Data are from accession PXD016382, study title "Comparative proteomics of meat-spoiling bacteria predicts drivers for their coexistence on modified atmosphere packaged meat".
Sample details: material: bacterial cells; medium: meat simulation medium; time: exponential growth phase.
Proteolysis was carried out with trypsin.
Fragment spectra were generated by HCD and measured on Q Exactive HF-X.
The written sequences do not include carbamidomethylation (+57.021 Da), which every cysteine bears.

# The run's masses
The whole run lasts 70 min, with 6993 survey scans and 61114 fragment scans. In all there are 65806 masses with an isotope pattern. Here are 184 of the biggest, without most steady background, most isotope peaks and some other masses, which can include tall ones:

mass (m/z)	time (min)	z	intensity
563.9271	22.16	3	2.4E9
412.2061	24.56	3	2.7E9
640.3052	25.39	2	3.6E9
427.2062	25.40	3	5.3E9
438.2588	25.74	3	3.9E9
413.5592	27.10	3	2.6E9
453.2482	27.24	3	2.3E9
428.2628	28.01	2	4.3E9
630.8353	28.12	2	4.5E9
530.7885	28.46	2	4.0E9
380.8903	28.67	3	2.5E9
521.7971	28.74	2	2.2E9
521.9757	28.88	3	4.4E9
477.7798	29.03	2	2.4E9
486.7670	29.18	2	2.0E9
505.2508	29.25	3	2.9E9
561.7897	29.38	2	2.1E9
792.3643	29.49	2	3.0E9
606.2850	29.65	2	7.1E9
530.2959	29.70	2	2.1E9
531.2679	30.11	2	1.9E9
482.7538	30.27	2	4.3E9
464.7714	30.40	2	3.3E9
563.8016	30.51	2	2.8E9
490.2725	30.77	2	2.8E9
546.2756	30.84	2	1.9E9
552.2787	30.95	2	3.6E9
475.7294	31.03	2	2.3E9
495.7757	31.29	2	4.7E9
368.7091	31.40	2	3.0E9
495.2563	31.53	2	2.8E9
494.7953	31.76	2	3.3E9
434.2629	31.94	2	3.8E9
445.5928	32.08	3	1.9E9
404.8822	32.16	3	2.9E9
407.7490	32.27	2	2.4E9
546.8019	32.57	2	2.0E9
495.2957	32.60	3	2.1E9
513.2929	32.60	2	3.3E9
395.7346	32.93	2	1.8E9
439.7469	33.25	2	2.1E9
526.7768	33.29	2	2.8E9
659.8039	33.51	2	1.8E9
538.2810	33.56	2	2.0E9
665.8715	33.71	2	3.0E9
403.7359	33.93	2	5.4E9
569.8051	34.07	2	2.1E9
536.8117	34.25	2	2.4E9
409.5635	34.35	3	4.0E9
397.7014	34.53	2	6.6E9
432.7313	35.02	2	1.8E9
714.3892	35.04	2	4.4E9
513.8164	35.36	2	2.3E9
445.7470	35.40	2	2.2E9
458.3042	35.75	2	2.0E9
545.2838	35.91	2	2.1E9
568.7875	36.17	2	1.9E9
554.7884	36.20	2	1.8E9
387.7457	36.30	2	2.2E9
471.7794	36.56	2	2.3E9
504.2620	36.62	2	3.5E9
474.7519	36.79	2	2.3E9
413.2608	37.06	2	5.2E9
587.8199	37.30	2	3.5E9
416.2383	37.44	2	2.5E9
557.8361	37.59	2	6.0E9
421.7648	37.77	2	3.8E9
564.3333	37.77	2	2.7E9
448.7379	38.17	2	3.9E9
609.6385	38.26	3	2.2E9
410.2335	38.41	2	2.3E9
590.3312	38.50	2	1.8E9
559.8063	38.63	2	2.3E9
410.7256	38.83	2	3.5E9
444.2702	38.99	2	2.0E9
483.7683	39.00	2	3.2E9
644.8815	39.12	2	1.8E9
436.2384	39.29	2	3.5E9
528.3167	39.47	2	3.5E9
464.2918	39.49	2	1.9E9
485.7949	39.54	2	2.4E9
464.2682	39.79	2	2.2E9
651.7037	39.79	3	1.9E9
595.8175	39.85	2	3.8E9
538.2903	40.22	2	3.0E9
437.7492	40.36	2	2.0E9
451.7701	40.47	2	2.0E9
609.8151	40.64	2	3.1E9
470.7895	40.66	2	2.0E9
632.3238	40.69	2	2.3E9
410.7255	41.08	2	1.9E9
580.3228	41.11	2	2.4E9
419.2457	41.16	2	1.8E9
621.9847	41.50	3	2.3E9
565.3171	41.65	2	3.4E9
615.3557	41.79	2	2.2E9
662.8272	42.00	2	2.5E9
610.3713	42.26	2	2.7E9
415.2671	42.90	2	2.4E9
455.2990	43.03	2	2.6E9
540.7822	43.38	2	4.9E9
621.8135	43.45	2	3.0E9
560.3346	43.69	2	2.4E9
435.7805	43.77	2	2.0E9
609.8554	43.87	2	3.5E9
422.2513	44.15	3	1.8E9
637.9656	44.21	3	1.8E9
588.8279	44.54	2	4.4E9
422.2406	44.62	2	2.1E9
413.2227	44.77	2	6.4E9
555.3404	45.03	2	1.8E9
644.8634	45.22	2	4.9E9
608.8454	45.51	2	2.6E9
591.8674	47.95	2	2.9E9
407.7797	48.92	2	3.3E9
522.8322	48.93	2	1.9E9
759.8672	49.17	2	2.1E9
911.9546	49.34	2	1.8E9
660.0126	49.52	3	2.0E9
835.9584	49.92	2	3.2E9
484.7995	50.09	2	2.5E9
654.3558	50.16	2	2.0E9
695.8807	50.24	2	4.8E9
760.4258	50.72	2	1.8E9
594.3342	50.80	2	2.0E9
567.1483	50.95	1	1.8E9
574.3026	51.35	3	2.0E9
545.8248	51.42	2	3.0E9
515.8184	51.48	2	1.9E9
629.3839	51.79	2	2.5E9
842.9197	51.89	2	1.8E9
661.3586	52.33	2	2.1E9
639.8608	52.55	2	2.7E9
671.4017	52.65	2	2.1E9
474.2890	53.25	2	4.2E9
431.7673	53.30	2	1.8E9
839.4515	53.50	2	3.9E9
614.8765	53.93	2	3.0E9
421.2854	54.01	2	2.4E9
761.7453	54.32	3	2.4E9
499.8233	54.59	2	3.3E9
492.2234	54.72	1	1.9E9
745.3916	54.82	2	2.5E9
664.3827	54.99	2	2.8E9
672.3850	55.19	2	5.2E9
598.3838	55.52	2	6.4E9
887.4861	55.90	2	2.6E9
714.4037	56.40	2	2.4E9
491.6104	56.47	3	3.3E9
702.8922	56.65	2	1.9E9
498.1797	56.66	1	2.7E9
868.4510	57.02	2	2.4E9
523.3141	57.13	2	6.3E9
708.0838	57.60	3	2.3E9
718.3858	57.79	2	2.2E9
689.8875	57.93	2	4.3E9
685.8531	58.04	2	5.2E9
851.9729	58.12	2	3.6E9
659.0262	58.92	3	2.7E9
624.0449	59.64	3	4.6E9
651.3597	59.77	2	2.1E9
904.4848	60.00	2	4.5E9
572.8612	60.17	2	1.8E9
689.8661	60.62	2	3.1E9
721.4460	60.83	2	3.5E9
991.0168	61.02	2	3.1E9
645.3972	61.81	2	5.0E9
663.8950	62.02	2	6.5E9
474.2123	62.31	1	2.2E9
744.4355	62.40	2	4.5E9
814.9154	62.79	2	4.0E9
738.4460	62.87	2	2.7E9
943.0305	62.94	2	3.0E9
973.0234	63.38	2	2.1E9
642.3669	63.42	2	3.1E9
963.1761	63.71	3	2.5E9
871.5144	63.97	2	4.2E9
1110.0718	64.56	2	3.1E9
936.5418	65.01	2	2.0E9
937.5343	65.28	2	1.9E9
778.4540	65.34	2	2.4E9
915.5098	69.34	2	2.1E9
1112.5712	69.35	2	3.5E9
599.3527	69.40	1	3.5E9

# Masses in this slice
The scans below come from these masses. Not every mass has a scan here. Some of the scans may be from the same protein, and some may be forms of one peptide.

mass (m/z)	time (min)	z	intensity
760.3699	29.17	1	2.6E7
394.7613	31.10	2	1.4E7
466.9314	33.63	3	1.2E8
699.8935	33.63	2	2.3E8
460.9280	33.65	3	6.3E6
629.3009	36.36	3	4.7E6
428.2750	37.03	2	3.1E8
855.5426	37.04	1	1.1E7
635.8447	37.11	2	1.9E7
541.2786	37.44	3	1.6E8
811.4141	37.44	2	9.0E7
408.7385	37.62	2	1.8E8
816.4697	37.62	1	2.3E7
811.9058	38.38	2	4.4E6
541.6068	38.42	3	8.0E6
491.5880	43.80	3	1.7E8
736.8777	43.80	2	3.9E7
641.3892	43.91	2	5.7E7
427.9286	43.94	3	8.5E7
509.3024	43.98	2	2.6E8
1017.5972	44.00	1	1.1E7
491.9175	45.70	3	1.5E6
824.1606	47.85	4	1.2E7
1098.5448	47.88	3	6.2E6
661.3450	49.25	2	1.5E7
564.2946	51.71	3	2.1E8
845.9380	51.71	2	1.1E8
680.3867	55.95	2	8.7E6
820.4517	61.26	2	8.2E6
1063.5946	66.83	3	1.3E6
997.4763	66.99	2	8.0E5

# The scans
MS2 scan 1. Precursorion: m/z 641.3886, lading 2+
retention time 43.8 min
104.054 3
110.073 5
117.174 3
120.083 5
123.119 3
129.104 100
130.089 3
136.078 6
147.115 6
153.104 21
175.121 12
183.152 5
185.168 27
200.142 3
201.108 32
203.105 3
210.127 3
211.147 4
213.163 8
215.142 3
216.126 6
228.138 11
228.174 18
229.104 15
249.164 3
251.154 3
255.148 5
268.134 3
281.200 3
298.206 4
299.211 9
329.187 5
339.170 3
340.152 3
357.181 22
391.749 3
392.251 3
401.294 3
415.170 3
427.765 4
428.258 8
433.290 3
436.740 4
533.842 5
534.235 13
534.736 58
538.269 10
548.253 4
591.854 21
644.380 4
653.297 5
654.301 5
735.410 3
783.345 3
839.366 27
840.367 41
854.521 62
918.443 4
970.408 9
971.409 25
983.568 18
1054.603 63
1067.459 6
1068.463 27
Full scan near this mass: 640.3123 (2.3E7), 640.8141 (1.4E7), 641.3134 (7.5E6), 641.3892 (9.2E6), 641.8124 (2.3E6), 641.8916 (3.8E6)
Interpretation: VKAEPINELLR 99%
From: Arginine--tRNA ligase (argS, A0AAW8RDA5)
Peak assignments: 175.121 (y1) | 401.294 (y3) | 644.380 (y5) | 854.521 (y7) | 427.765 (y7++) | 983.568 (y8) | 1054.603 (y9) | 591.854 (y10++) | 228.174 (b2) | 299.211 (b3) | 428.258 (b4) | 211.147 (b2-NH3) | 281.200 (b3-H2O) | 735.410 (b7-NH3) | 329.187 (int KAE) | 339.170 (int INE-H2O) | 357.181 (int INE)
Likely interfering peptide: LVPMGEDFSER, 2+, precursor 640.31. Ions: 213.163 (b2) | 538.269 (y4) | 653.297 (y5) | 839.366 (y7) | 970.408 (y8) | 1067.459 (y9)

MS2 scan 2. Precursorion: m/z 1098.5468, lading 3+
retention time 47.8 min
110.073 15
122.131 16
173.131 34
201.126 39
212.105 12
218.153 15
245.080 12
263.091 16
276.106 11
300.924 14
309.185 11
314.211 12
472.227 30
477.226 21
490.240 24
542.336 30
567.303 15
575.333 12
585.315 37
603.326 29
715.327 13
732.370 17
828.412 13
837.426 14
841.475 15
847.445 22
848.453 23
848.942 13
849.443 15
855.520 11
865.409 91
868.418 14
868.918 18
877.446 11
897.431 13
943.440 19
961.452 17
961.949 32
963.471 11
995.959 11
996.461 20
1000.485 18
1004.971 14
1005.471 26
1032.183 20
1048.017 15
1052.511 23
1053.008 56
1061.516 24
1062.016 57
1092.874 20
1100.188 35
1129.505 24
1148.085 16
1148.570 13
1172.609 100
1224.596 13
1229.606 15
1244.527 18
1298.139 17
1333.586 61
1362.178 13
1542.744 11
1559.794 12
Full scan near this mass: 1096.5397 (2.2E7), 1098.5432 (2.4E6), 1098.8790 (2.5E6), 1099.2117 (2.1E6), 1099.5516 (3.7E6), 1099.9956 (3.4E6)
Interpretation: TVLEEGAHYGDQQIGHGESIPIDMSSPNIAK 90%
From: Arginine--tRNA ligase (argS, A0AAW8RDA5)
Peak assignments: 218.153 (y2) | 542.336 (y5) | 847.445 (y8) | 1172.609 (y11) | 201.126 (b2) | 314.211 (b3) | 837.426 (b8) | 1000.485 (b9) | 868.418 (b16++) | 961.452 (b18++) | 1004.971 (b19++) | 1061.516 (b20++) | 995.959 (b19-H2O++) | 996.461 (b19-NH3++) | 1052.511 (b20-H2O++) | 173.131 (a2) | 1092.874 (precursor-NH3+++) | 110.073 (immonium H) | 848.453 (y8 isotope) | 868.918 (b16++ isotope) | 961.949 (b18++ isotope) | 1005.471 (b19++ isotope) | 1053.008 (b20-H2O++ isotope) | 1062.016 (b20++ isotope)

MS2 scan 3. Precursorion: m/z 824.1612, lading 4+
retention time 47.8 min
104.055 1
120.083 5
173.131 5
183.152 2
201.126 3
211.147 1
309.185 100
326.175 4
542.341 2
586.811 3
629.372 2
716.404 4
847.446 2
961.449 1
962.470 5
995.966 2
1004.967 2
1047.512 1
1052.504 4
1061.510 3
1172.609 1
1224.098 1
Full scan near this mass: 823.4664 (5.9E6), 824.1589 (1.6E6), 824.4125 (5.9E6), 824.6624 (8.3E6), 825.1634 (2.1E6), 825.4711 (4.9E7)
Same neutral mass as scan 2, at another charge and at about the same time. Recurring here: that scan's b2, b18++, b19++, b20++, y5, y8 and y11.
Interpretation: TVLEEGAHYGDQQIGHGESIPIDMSSPNIAK 90%
From: Arginine--tRNA ligase (argS, A0AAW8RDA5)
Peak assignments: 542.341 (y5) | 629.372 (y6) | 716.404 (y7) | 847.446 (y8) | 962.470 (y9) | 1172.609 (y11) | 586.811 (y11++) | 201.126 (b2) | 961.449 (b18++) | 1004.967 (b19++) | 1061.510 (b20++) | 1224.098 (b23++) | 995.966 (b19-H2O++) | 1052.504 (b20-H2O++) | 173.131 (a2) | 326.175 (int PID) | 104.055 (immonium M)

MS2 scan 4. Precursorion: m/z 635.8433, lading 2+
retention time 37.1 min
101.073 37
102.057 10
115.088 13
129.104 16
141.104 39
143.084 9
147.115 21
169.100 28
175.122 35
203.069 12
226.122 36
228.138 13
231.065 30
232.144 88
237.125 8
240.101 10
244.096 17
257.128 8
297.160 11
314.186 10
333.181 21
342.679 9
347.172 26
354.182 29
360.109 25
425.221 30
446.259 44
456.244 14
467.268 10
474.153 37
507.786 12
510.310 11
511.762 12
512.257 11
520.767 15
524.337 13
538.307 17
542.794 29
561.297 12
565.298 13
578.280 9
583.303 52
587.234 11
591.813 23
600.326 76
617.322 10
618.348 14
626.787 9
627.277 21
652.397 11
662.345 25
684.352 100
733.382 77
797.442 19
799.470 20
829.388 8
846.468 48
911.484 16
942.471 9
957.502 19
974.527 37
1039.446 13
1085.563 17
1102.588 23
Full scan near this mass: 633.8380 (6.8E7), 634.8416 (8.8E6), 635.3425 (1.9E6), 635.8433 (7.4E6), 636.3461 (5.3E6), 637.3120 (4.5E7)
Interpretation: APQQIATDLGEK 99%
From: Arginine--tRNA ligase (argS, A0AAW8RDA5)
Peak assignments: 147.115 (y1) | 333.181 (y3) | 561.297 (y5) | 662.345 (y6) | 733.382 (y7) | 846.468 (y8) | 974.527 (y9) | 1102.588 (y10) | 600.326 (y11++) | 169.100 (b2) | 297.160 (b3) | 425.221 (b4) | 538.307 (b5) | 129.104 (y1-H2O) | 957.502 (y9-NH3) | 1085.563 (y10-NH3) | 542.794 (y10-H2O++) | 591.813 (y11-NH3++) | 141.104 (a2) | 510.310 (a5) | 354.182 (int PQQ) | 467.268 (int PQQI) | 101.073 (immonium Q) | 102.057 (immonium E)

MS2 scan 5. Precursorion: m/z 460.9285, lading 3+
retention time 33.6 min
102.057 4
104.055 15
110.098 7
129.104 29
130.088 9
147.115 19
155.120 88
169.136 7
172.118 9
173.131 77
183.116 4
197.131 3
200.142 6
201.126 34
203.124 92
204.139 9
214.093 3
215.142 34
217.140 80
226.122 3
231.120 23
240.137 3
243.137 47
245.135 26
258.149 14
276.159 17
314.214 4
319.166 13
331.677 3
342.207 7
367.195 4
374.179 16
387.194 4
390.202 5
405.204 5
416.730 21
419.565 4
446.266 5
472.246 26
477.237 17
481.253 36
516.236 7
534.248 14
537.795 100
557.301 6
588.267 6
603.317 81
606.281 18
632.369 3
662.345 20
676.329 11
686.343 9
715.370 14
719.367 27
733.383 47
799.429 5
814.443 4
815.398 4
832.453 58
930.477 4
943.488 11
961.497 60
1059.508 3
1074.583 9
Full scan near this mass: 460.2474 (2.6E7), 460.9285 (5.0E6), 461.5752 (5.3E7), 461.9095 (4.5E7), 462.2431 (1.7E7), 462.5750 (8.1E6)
Interpretation: no peptide assigned

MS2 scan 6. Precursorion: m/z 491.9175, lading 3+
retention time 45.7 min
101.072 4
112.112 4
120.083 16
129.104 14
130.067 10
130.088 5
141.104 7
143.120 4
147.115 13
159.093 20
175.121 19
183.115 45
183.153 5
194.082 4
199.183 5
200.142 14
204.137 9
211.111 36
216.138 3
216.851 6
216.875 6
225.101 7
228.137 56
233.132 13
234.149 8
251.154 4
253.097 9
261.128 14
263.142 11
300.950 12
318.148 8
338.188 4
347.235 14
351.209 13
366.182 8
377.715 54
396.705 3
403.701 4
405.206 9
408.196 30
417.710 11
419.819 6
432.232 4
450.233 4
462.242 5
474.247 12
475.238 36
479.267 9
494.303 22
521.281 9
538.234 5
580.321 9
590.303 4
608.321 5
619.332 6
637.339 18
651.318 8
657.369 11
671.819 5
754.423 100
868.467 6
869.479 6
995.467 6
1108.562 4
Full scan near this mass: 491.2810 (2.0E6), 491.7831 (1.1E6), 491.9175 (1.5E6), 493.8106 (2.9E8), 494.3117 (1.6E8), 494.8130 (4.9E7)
Interpretation: IN(deam)HLGDWGTQFGK 85%
From: Arginine--tRNA ligase (argS, A0AAW8RDA5)
Peak assignments: 147.115 (y1) | 204.137 (y2) | 351.209 (y3) | 580.321 (y5) | 637.339 (y6) | 1108.562 (y10) | 366.182 (b3) | 479.267 (b4) | 651.318 (b6) | 995.467 (b9) | 129.104 (y1-H2O) | 130.088 (y1-NH3) | 619.332 (y6-H2O) | 403.701 (y7-NH3++) | 671.819 (y12-H2O++) | 211.111 (b2-H2O) | 462.242 (b4-NH3) | 338.188 (a3) | 101.072 (immonium Q) | 120.083 (immonium F) | 159.093 (immonium W)

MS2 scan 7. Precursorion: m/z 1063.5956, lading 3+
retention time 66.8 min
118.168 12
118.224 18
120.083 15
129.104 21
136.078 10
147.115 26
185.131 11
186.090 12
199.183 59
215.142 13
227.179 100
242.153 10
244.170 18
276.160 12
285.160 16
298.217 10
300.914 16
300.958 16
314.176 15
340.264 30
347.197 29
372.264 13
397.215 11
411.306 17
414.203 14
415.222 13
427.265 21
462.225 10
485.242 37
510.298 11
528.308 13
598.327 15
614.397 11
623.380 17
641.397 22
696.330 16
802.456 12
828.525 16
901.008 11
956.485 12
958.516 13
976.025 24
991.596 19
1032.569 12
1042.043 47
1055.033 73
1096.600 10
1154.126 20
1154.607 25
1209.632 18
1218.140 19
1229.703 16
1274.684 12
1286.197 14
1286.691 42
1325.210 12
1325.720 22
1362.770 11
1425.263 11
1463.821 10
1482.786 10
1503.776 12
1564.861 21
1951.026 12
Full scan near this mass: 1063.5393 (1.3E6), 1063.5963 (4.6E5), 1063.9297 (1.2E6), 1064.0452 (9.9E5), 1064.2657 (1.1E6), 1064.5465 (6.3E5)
Interpretation: LIIAETLQDQIGDTLTTEEIYTLLEKPK 99%
From: Arginine--tRNA ligase (argS, A0AAW8RDA5)
Peak assignments: 147.115 (y1) | 244.170 (y2) | 372.264 (y3) | 614.397 (y5) | 828.525 (y7) | 991.596 (y8) | 1362.770 (y11) | 1463.821 (y12) | 1564.861 (y13) | 1951.026 (y17) | 976.025 (y17++) | 1032.569 (y18++) | 1096.600 (y19++) | 1154.126 (y20++) | 1218.140 (y21++) | 1274.684 (y22++) | 1325.210 (y23++) | 1425.263 (y25++) | 227.179 (b2) | 340.264 (b3) | 411.306 (b4) | 641.397 (b6) | 129.104 (y1-H2O) | 242.153 (y4-H2O++) | 1209.632 (y21-NH3++) | 623.380 (b6-H2O) | 199.183 (a2) | 185.131 (int IA) | 215.142 (int TL) | 298.217 (int IIA) | 314.176 (int IAE) | 414.203 (int DQIG) | 415.222 (int IAET) | 485.242 (int LQDQ) | 136.078 (immonium Y) | 1325.720 (y23++ isotope)

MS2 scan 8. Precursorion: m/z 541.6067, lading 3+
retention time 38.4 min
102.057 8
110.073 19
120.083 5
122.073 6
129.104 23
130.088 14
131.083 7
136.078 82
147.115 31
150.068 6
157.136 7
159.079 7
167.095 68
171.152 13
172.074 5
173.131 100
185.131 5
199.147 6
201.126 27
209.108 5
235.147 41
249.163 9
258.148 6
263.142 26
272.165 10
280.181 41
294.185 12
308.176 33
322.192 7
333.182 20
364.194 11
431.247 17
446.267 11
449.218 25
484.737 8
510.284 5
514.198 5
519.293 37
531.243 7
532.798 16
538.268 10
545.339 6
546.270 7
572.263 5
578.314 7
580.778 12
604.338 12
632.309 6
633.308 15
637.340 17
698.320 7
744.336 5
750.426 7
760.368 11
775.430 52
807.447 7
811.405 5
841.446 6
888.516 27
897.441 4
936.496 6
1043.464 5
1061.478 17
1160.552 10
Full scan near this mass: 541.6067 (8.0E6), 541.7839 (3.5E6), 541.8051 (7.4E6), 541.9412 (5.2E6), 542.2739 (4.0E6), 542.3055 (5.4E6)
Interpretation: SLYVVGNEQSN(deam)HFK 99%
From: Arginine--tRNA ligase (argS, A0AAW8RDA5)
Peak assignments: 147.115 (y1) | 294.185 (y2) | 431.247 (y3) | 546.270 (y4) | 633.308 (y5) | 1061.478 (y9) | 531.243 (y9++) | 1160.552 (y10) | 580.778 (y10++) | 201.126 (b2) | 364.194 (b3) | 129.104 (y1-H2O) | 130.088 (y1-NH3) | 744.336 (y6-NH3) | 1043.464 (y9-H2O) | 572.263 (y10-NH3++) | 173.131 (a2) | 102.057 (immonium E) | 110.073 (immonium H) | 120.083 (immonium F) | 136.078 (immonium Y)

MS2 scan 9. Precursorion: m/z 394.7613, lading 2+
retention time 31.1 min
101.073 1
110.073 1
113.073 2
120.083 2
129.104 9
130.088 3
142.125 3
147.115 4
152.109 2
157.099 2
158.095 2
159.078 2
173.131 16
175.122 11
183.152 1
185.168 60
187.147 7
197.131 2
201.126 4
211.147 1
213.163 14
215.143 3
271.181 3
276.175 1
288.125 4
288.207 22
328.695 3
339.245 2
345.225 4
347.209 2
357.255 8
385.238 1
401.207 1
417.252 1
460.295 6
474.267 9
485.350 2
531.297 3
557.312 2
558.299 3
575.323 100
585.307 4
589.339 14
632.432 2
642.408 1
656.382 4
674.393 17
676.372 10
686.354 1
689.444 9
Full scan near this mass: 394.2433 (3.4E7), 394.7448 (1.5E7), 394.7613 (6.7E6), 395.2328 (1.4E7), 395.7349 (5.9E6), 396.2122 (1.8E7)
Interpretation: VGFKPIK 90%
From: Arginine--tRNA ligase (argS, A0AAW8RDA5)
Peak assignments: 147.115 (y1) | 357.255 (y3) | 485.350 (y4) | 689.444 (y6) | 345.225 (y6++) | 157.099 (b2) | 642.408 (b6) | 130.088 (y1-NH3) | 339.245 (y3-H2O) | 129.104 (a2) | 276.175 (a3) | 120.083 (immonium F)

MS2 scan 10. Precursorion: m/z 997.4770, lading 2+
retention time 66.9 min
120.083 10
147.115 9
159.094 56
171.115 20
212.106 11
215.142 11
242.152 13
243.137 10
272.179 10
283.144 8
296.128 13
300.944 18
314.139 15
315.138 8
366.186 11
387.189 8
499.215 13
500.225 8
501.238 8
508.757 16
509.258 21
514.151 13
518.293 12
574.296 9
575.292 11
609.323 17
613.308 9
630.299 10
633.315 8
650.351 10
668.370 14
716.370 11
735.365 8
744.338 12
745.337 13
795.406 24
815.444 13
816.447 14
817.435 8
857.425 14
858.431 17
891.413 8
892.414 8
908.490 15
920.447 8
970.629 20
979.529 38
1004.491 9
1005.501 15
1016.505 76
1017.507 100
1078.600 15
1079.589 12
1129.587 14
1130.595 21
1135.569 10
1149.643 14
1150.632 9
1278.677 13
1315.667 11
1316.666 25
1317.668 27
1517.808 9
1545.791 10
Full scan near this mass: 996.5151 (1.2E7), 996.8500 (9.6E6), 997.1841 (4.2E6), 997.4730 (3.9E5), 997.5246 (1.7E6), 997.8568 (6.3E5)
Interpretation: LEDNDEEAVALWTWFR 90%
From: Arginine--tRNA ligase (argS, A0AAW8RDA5)
Peak assignments: 609.323 (y4) | 795.406 (y5) | 908.490 (y6) | 979.529 (y7) | 1078.600 (y8) | 1149.643 (y9) | 1278.677 (y10) | 243.137 (b2) | 215.142 (a2) | 242.152 (int AVA) | 120.083 (immonium F) | 159.094 (immonium W)

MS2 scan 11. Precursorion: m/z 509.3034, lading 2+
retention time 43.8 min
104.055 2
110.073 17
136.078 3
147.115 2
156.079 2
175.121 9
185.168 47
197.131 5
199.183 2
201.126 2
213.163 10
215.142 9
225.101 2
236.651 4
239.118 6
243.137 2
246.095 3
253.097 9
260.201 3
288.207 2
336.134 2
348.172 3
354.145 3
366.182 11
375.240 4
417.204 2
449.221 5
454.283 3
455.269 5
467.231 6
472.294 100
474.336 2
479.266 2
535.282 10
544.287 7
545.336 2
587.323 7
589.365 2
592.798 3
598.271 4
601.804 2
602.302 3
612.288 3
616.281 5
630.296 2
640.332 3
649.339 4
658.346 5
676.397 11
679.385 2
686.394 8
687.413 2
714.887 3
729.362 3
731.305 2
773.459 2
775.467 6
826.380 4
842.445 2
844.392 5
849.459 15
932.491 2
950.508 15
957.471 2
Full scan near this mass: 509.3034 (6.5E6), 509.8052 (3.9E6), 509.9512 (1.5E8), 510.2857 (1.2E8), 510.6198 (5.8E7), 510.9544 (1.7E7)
Interpretation: EIVSDTILK 90%
From: Arginine--tRNA ligase (argS, A0AAW8RDA5)
Peak assignments: 147.115 (y1) | 260.201 (y2) | 474.336 (y4) | 589.365 (y5) | 676.397 (y6) | 775.467 (y7) | 243.137 (b2) | 215.142 (a2)
Likely interfering peptide: VILDHTYVDPSLR, 3+, precursor 509.95. Ions: 175.121 (y1) | 213.163 (b2) | 288.207 (y2) | 375.240 (y3) | 472.294 (y4) | 587.323 (y5) | 679.385 (b6) | 686.394 (y6) | 849.459 (y7) | 950.508 (y8)

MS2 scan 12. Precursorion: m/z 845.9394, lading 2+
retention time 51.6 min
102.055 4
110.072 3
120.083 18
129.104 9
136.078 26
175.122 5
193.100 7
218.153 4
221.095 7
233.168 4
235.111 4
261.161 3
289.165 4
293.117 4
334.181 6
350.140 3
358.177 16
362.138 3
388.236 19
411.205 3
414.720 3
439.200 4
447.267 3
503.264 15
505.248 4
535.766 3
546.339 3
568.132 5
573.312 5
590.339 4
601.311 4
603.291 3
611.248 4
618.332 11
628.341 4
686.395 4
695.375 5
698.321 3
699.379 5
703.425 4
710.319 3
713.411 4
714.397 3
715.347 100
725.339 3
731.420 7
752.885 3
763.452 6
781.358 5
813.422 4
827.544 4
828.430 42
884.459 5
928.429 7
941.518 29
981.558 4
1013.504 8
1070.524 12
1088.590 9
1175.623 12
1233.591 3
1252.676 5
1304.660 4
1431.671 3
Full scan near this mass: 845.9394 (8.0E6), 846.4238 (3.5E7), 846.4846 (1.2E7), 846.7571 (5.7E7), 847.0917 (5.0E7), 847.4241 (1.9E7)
Interpretation: SVDHGDVAFPTFSLAK 90%
From: Arginine--tRNA ligase (argS, A0AAW8RDA5)
Peak assignments: 218.153 (y2) | 763.452 (y7) | 981.558 (y9) | 1252.676 (y12) | 695.375 (y13++) | 752.885 (y14++) | 439.200 (b4) | 611.248 (b6) | 710.319 (b7) | 781.358 (b8) | 928.429 (b9) | 129.104 (y1-H2O) | 618.332 (y12-NH3++) | 411.205 (a4) | 110.072 (immonium H) | 120.083 (immonium F)
Likely interfering peptide: GALKEEANAEGYESFIIPDDVGGR, 3+, precursor 846.42. Ions: 175.122 (y1) | 289.165 (y3) | 388.236 (y4) | 503.264 (y5) | 628.341 (b6) | 699.379 (b7) | 715.347 (y7) | 813.422 (b8) | 828.430 (y8) | 884.459 (b9) | 941.518 (y9) | 1013.504 (b10) | 1070.524 (b11) | 1088.590 (y10) | 1175.623 (y11) | 1233.591 (b12) | 1304.660 (y12)

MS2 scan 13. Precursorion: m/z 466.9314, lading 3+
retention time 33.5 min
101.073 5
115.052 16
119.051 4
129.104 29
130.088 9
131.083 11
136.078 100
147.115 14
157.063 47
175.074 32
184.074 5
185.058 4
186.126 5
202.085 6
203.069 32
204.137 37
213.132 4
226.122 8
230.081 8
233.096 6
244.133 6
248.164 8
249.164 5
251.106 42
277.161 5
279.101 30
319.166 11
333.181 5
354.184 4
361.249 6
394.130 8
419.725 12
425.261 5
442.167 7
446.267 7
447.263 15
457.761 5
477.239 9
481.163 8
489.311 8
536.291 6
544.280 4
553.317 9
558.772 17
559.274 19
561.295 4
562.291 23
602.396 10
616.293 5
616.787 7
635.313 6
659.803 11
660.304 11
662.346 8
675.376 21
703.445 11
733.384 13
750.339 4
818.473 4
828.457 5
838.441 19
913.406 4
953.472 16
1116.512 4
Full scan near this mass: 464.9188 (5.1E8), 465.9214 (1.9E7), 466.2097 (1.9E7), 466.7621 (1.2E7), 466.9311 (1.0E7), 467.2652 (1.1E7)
Compared with scan 4, this peptide measures about 128.10 Da heavier. Recurring here: that scan's y1, y3, y5, y6 and y7. Moved by the same mass: that scan's b3 to 425.261 (b4 here), b4 to 553.317 (b5 here).
Interpretation: KAPQQIATDLGEK 85%; alternatively KAPQQIATDLEGK 5%
The order of two neighbouring residues is in doubt.
From: Arginine--tRNA ligase (argS, A0AAW8RDA5)
Peak assignments (first sequence): 147.115 (y1) | 333.181 (y3) | 446.267 (y4) | 561.295 (y5) | 662.346 (y6) | 733.384 (y7) | 425.261 (b4) | 213.132 (b4++) | 553.317 (b5) | 277.161 (b5++) | 129.104 (y1-H2O) | 130.088 (y1-NH3) | 828.457 (y8-H2O) | 536.291 (b5-NH3) | 101.073 (immonium Q)
Likely interfering peptide: NDTIQLTK, 2+, precursor 466.76. Ions: 230.081 (b2) | 248.164 (y2) | 361.249 (y3) | 489.311 (y4) | 602.396 (y5) | 703.445 (y6) | 818.473 (y7)

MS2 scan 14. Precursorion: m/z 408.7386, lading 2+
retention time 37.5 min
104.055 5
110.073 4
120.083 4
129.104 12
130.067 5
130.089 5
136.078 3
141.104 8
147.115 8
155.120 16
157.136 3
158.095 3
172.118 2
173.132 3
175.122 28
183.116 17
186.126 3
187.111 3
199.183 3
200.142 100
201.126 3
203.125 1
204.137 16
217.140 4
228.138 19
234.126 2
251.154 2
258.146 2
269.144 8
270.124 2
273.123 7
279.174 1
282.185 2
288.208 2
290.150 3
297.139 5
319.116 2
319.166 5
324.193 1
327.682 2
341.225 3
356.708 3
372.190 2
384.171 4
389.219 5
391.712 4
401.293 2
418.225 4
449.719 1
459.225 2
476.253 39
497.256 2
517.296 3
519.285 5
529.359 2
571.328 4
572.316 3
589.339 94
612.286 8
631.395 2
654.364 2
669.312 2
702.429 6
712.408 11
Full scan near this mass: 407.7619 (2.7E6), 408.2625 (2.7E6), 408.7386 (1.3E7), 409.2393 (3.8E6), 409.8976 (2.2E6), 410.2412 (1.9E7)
Interpretation: NILSVDR 99%
From: Arginine--tRNA ligase (argS, A0AAW8RDA5)
Peak assignments: 175.122 (y1) | 290.150 (y2) | 389.219 (y3) | 476.253 (y4) | 589.339 (y5) | 702.429 (y6) | 228.138 (b2) | 341.225 (b3) | 158.095 (y1-NH3) | 273.123 (y2-NH3) | 372.190 (y3-NH3) | 459.225 (y4-NH3) | 571.328 (y5-H2O) | 572.316 (y5-NH3) | 324.193 (b3-NH3) | 200.142 (a2) | 173.132 (int LS-CO) | 183.116 (int LS-H2O) | 187.111 (int SV) | 201.126 (int LS)

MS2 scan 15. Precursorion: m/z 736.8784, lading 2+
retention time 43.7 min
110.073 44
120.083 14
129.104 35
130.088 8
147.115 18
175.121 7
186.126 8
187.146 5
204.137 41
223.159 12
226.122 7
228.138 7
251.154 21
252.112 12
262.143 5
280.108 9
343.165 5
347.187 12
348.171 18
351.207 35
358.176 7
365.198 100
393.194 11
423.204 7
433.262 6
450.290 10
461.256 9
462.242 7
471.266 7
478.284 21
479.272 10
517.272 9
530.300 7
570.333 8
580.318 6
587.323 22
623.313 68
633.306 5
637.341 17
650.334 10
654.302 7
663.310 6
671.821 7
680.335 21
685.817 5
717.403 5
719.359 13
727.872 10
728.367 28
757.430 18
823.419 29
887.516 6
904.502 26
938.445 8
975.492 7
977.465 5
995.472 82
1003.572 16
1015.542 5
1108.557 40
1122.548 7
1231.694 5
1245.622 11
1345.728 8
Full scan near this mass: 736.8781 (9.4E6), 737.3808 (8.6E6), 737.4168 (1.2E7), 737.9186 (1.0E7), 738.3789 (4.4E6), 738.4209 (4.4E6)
Compared with scan 6, the neutral mass is about 0.99 Da lighter. The peaks in common include that scan's y1, y2, y3, y5, y6 and y10. Moved by the same mass: scan 6's b3 to 365.198, b4 to 478.284, b6 to 650.334.
Interpretation: INHLGDWGTQFGK 99%
From: Arginine--tRNA ligase (argS, A0AAW8RDA5)
Peak assignments: 147.115 (y1) | 204.137 (y2) | 351.207 (y3) | 479.272 (y4) | 580.318 (y5) | 637.341 (y6) | 823.419 (y7) | 938.445 (y8) | 995.472 (y9) | 1108.557 (y10) | 1245.622 (y11) | 623.313 (y11++) | 680.335 (y12++) | 228.138 (b2) | 365.198 (b3) | 478.284 (b4) | 650.334 (b6) | 1122.548 (b10) | 129.104 (y1-H2O) | 130.088 (y1-NH3) | 186.126 (y2-H2O) | 462.242 (y4-NH3) | 671.821 (y12-NH3++) | 347.187 (b3-H2O) | 348.171 (b3-NH3) | 461.256 (b4-NH3) | 633.306 (b6-NH3) | 977.465 (b9-NH3) | 450.290 (a4) | 727.872 (precursor-H2O++) | 728.367 (precursor-NH3++) | 223.159 (int HL-CO) | 251.154 (int HL) | 252.112 (int NH) | 423.204 (int HLGD) | 110.073 (immonium H) | 120.083 (immonium F)
Likely interfering peptide: KNDIVFGIGPAGTGK, 2+, precursor 737.42. Ions: 358.176 (b3) | 471.266 (b4) | 530.300 (y6) | 570.333 (b5) | 587.323 (y7) | 717.403 (b6) | 757.430 (y9) | 887.516 (b8) | 904.502 (y10) | 1003.572 (y11) | 1231.694 (y13) | 1345.728 (y14)

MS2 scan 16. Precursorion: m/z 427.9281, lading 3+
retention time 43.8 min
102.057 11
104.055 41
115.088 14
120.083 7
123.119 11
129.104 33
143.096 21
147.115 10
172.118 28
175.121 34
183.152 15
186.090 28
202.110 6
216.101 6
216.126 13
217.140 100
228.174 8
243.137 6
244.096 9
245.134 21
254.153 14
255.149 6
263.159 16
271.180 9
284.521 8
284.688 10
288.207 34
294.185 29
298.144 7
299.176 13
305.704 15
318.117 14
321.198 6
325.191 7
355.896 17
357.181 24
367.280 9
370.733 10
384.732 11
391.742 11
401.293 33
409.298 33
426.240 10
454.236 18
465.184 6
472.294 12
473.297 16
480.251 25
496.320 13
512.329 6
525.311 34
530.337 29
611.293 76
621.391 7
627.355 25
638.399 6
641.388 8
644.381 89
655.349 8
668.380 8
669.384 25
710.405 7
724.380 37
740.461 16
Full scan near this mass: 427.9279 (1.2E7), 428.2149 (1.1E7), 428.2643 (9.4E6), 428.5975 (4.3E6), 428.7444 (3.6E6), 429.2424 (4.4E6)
Same neutral mass as scan 1, at another charge and at about the same time. The peaks in common include that scan's b2, y1, y3 and y5.
Interpretation: VKAEPINELLR 99%
From: Arginine--tRNA ligase (argS, A0AAW8RDA5)
Peak assignments: 175.121 (y1) | 288.207 (y2) | 401.293 (y3) | 530.337 (y4) | 644.381 (y5) | 228.174 (b2) | 525.311 (b5) | 263.159 (b5++) | 638.399 (b6) | 271.180 (y2-NH3) | 512.329 (y4-H2O) | 627.355 (y5-NH3) | 254.153 (b5-H2O++) | 641.388 (precursor++) | 298.144 (int AEP) | 325.191 (int PIN) | 357.181 (int INE) | 426.240 (int KAEP) | 454.236 (int EPIN) | 102.057 (immonium E)

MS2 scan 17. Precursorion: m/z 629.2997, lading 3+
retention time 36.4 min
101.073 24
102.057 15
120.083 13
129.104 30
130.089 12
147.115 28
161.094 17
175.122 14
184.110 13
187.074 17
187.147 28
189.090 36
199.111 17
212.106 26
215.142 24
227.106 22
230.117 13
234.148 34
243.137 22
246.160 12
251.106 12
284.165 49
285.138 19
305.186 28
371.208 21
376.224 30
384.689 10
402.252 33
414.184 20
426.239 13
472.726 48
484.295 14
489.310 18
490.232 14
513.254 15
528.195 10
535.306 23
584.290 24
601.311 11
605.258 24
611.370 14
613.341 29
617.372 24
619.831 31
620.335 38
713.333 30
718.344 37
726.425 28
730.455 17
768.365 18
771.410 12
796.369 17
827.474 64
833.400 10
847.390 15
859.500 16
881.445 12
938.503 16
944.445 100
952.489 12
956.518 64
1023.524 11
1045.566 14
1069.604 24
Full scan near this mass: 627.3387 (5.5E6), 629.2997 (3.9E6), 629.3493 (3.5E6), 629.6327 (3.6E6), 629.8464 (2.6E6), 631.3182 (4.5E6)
Interpretation: FHEVAETQPELDDEAR 99%
From: Arginine--tRNA ligase (argS, A0AAW8RDA5)
Peak assignments: 175.122 (y1) | 246.160 (y2) | 490.232 (y4) | 605.258 (y5) | 718.344 (y6) | 847.390 (y7) | 944.445 (y8) | 472.726 (y8++) | 285.138 (b2) | 414.184 (b3) | 513.254 (b4) | 584.290 (b5) | 713.333 (b6) | 796.369 (b7-H2O) | 101.073 (immonium Q) | 102.057 (immonium E) | 120.083 (immonium F)
Likely interfering peptide: STIETIEISHK, 2+, precursor 629.35. Ions: 147.115 (y1) | 189.090 (b2) | 371.208 (y3) | 484.295 (y4) | 613.341 (y5) | 726.425 (y6) | 827.474 (y7) | 956.518 (y8) | 1069.604 (y9)

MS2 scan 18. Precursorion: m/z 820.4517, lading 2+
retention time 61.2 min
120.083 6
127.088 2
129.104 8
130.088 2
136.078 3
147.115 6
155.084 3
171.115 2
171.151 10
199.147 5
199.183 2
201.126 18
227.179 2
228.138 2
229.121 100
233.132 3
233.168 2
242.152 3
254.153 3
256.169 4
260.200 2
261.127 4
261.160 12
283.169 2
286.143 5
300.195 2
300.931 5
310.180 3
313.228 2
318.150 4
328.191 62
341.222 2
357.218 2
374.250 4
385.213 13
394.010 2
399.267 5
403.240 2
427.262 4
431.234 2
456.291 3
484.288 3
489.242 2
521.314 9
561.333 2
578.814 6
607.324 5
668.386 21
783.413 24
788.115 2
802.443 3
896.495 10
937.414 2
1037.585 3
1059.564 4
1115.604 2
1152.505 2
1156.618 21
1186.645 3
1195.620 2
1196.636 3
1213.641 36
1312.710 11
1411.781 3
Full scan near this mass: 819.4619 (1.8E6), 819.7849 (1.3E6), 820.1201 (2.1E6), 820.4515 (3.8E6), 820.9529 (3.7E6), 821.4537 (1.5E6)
Interpretation: VEVVGPYLN(deam)FFLNK 99%
From: Arginine--tRNA ligase (argS, A0AAW8RDA5)
Peak assignments: 147.115 (y1) | 261.160 (y2) | 521.314 (y4) | 668.386 (y5) | 783.413 (y6) | 896.495 (y7) | 1059.564 (y8) | 1156.618 (y9) | 578.814 (y9++) | 1213.641 (y10) | 607.324 (y10++) | 1312.710 (y11) | 1411.781 (y12) | 229.121 (b2) | 328.191 (b3) | 427.262 (b4) | 484.288 (b5) | 129.104 (y1-H2O) | 130.088 (y1-NH3) | 357.218 (y3-NH3) | 310.180 (b3-H2O) | 201.126 (a2) | 300.195 (a3) | 399.267 (a4) | 456.291 (a5) | 127.088 (int GP-CO) | 155.084 (int GP) | 171.151 (int VV-CO) | 199.147 (int VV) | 228.138 (int LN) | 233.132 (int PY-CO) | 254.153 (int VGP) | 256.169 (int VVG) | 261.127 (int PY) | 318.150 (int GPY) | 385.213 (int EVVG) | 431.234 (int GPYL) | 489.242 (int PYLN(deam)) | 120.083 (immonium F) | 136.078 (immonium Y)

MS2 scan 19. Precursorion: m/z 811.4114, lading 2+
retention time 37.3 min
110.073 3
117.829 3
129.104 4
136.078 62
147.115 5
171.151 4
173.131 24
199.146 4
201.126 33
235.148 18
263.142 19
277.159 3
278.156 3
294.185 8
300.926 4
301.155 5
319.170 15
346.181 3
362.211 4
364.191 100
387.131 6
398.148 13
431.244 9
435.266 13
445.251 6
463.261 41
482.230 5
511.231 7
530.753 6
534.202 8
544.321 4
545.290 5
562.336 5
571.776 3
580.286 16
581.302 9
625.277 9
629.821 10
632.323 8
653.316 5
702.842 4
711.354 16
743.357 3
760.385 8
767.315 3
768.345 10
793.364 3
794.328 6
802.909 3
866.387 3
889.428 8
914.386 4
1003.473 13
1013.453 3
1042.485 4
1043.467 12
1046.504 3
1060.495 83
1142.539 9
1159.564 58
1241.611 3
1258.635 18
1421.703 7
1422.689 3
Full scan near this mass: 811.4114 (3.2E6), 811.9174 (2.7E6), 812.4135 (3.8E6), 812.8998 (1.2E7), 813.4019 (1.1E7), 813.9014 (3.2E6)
Relative to scan 8, this peptide measures about 0.99 Da lighter. Recurring here: scan 8's b2, b3, y1, y2 and y3. Shifted by that mass, divided by the ion's charge: that scan's y4 to 545.290, y5 to 632.323, y9 to 1060.495, y9++ to 530.753, y10 to 1159.564.
Interpretation: SLYVVGNEQSNHFK 99%
From: Arginine--tRNA ligase (argS, A0AAW8RDA5)
Peak assignments: 147.115 (y1) | 294.185 (y2) | 431.244 (y3) | 545.290 (y4) | 632.323 (y5) | 760.385 (y6) | 889.428 (y7) | 1003.473 (y8) | 1060.495 (y9) | 530.753 (y9++) | 1159.564 (y10) | 580.286 (y10++) | 1258.635 (y11) | 629.821 (y11++) | 1421.703 (y12) | 711.354 (y12++) | 201.126 (b2) | 364.191 (b3) | 463.261 (b4) | 562.336 (b5) | 129.104 (y1-H2O) | 277.159 (y2-NH3) | 743.357 (y6-NH3) | 1042.485 (y9-H2O) | 1043.467 (y9-NH3) | 1142.539 (y10-NH3) | 571.776 (y10-NH3++) | 1241.611 (y11-NH3) | 702.842 (y12-NH3++) | 346.181 (b3-H2O) | 445.251 (b4-H2O) | 544.321 (b5-H2O) | 173.131 (a2) | 435.266 (a4) | 171.151 (int VV-CO) | 199.146 (int VV) | 235.148 (int YV-CO) | 263.142 (int YV) | 362.211 (int YVV) | 110.073 (immonium H) | 136.078 (immonium Y)

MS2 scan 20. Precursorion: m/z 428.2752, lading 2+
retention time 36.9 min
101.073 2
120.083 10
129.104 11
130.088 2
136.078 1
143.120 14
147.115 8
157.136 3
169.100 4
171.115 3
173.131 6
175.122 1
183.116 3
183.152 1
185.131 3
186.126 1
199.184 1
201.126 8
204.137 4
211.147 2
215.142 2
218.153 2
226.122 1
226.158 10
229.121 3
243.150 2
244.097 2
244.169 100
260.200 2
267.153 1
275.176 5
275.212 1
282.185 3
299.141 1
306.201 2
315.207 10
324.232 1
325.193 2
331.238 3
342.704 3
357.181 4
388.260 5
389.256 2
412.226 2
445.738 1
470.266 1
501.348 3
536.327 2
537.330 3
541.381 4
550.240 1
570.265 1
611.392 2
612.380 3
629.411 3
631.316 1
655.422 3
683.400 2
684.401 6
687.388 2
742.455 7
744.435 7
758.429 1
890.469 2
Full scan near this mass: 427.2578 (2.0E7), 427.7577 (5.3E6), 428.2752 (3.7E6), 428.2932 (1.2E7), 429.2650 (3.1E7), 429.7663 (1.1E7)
Interpretation: ISNPIIAK 99%
From: Arginine--tRNA ligase (argS, A0AAW8RDA5)
Peak assignments: 147.115 (y1) | 218.153 (y2) | 331.238 (y3) | 541.381 (y5) | 655.422 (y6) | 742.455 (y7) | 201.126 (b2) | 412.226 (b4) | 129.104 (y1-H2O) | 130.088 (y1-NH3) | 183.116 (b2-H2O) | 173.131 (a2)
Likely interfering peptide: LDQILAGK, 2+, precursor 429.27. Ions: 204.137 (y2) | 229.121 (b2) | 275.176 (y3) | 357.181 (b3) | 388.260 (y4) | 470.266 (b4) | 501.348 (y5) | 744.435 (y7)

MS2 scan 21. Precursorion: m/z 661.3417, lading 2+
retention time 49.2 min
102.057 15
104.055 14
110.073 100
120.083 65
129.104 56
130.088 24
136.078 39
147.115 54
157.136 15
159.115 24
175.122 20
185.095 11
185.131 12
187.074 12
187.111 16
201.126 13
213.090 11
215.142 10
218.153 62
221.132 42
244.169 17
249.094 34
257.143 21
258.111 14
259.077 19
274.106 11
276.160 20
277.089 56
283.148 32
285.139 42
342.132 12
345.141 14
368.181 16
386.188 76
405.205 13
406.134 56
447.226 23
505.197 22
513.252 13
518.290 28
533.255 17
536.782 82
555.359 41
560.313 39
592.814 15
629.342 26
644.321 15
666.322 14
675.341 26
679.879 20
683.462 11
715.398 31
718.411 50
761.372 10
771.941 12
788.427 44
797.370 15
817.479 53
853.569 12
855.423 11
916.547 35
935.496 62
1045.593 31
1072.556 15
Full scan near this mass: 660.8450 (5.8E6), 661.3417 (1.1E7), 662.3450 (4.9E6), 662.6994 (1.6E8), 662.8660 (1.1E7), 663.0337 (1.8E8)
Interpretation: M(ox)EEVVSILEEK 99%
From: Arginine--tRNA ligase (argS, A0AAW8RDA5)
Peak assignments: 147.115 (y1) | 276.160 (y2) | 405.205 (y3) | 518.290 (y4) | 718.411 (y6) | 817.479 (y7) | 916.547 (y8) | 1045.593 (y9) | 277.089 (b2) | 406.134 (b3) | 129.104 (y1-H2O) | 130.088 (y1-NH3) | 213.090 (b2-CH4SO) | 259.077 (b2-H2O) | 342.132 (b3-CH4SO) | 249.094 (a2) | 629.342 (precursor-CH4SO++) | 102.057 (immonium E) | 104.055 (immonium M)

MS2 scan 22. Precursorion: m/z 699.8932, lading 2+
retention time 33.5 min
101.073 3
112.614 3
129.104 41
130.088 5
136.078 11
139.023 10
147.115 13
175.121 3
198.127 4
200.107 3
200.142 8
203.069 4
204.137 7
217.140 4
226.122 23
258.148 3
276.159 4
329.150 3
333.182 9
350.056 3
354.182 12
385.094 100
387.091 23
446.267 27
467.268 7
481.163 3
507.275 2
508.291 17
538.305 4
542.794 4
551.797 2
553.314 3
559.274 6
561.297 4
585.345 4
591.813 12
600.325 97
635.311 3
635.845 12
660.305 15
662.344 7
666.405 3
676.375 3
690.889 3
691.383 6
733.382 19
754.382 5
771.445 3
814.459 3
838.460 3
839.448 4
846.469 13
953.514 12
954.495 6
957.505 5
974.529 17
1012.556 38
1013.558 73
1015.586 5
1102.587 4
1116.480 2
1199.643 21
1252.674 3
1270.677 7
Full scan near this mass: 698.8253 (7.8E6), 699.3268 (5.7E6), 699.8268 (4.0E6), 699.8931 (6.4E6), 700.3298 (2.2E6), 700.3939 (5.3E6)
The same neutral mass as scan 13, in a different charge state and at about the same time. The peaks in common include that scan's b5, y1, y3, y4, y5, y6 and y7.
Interpretation: KAPQQIATDLGEK 99%
From: Arginine--tRNA ligase (argS, A0AAW8RDA5)
Peak assignments: 147.115 (y1) | 276.159 (y2) | 333.182 (y3) | 446.267 (y4) | 561.297 (y5) | 662.344 (y6) | 733.382 (y7) | 846.469 (y8) | 974.529 (y9) | 1102.587 (y10) | 551.797 (y10++) | 1199.643 (y11) | 600.325 (y11++) | 1270.677 (y12) | 635.845 (y12++) | 200.142 (b2) | 553.314 (b5) | 666.405 (b6) | 953.514 (b9) | 1252.674 (b12) | 129.104 (y1-H2O) | 130.088 (y1-NH3) | 258.148 (y2-H2O) | 957.505 (y9-NH3) | 542.794 (y10-H2O++) | 591.813 (y11-NH3++) | 690.889 (precursor-H2O++) | 691.383 (precursor-NH3++) | 198.127 (int PQ-CO) | 226.122 (int PQ) | 354.182 (int PQQ) | 467.268 (int PQQI) | 538.305 (int PQQIA) | 101.073 (immonium Q)

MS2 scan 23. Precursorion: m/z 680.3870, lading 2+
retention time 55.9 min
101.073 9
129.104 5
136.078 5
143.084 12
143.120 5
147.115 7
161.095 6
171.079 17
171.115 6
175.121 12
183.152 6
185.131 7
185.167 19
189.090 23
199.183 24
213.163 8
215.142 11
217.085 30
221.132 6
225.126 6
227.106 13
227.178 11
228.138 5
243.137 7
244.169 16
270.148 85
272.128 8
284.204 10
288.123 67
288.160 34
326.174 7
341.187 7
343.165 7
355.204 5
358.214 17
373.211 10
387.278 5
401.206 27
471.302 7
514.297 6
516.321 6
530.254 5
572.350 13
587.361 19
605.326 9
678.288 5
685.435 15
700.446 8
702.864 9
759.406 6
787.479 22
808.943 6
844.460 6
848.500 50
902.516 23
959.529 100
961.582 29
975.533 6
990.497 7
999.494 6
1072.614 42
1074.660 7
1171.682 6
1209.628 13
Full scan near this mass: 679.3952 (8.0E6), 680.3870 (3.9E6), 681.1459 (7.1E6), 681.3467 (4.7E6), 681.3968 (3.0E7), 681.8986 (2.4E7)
Interpretation: STVIGN(deam)SIAEIVR 99%
From: Arginine--tRNA ligase (argS, A0AAW8RDA5)
Peak assignments: 175.121 (y1) | 387.278 (y3) | 516.321 (y4) | 587.361 (y5) | 700.446 (y6) | 787.479 (y7) | 959.529 (y9) | 1072.614 (y10) | 1171.682 (y11) | 189.090 (b2) | 288.160 (b3) | 844.460 (b9) | 171.079 (b2-H2O) | 270.148 (b3-H2O) | 161.095 (a2) | 401.206 (int SIAE)

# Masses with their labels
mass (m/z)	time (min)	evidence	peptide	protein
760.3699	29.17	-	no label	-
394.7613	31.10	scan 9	VGFKPIK	argS
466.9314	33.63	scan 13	KAPQQIATDLGEK	argS
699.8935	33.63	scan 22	KAPQQIATDLGEK	argS
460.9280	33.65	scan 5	no label	-
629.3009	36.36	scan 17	FHEVAETQPELDDEAR	argS
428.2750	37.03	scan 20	ISNPIIAK	argS
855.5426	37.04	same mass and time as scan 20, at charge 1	ISNPIIAK	argS
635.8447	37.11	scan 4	APQQIATDLGEK	argS
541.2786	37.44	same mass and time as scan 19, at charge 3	SLYVVGNEQSNHFK	argS
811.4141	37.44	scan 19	SLYVVGNEQSNHFK	argS
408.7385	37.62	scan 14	NILSVDR	argS
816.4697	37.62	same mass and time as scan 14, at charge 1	NILSVDR	argS
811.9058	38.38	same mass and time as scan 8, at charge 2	SLYVVGNEQSN(deam)HFK	argS
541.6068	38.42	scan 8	SLYVVGNEQSN(deam)HFK	argS
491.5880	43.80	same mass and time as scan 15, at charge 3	INHLGDWGTQFGK	argS
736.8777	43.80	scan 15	INHLGDWGTQFGK	argS
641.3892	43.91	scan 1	VKAEPINELLR	argS
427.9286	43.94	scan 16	VKAEPINELLR	argS
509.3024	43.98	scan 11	EIVSDTILK	argS
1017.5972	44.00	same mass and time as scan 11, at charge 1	EIVSDTILK	argS
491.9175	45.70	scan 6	IN(deam)HLGDWGTQFGK	argS
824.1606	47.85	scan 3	TVLEEGAHYGDQQIGHGESIPIDMSSPNIAK	argS
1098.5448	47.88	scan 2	TVLEEGAHYGDQQIGHGESIPIDMSSPNIAK	argS
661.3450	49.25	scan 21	M(ox)EEVVSILEEK	argS
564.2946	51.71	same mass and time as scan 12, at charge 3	SVDHGDVAFPTFSLAK	argS
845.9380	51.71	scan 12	SVDHGDVAFPTFSLAK	argS
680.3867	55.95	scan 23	STVIGN(deam)SIAEIVR	argS
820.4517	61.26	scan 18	VEVVGPYLN(deam)FFLNK	argS
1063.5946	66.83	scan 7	LIIAETLQDQIGDTLTTEEIYTLLEKPK	argS
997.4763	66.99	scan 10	LEDNDEEAVALWTWFR	argS

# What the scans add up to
- Scans 1, 2, 3, 4, 6, 7, 8, 9, 10, 11, 12, 13, 14, 15, 16, 17, 18, 19, 20, 21, 22 and 23: 17 peptides of Arginine--tRNA ligase (argS, A0AAW8RDA5). These scans cover residues 5-48, 52-126, 135-147, 149-168, 182-192, 197-212, 218-233, 264-281 and 327-340 of its 563 residues.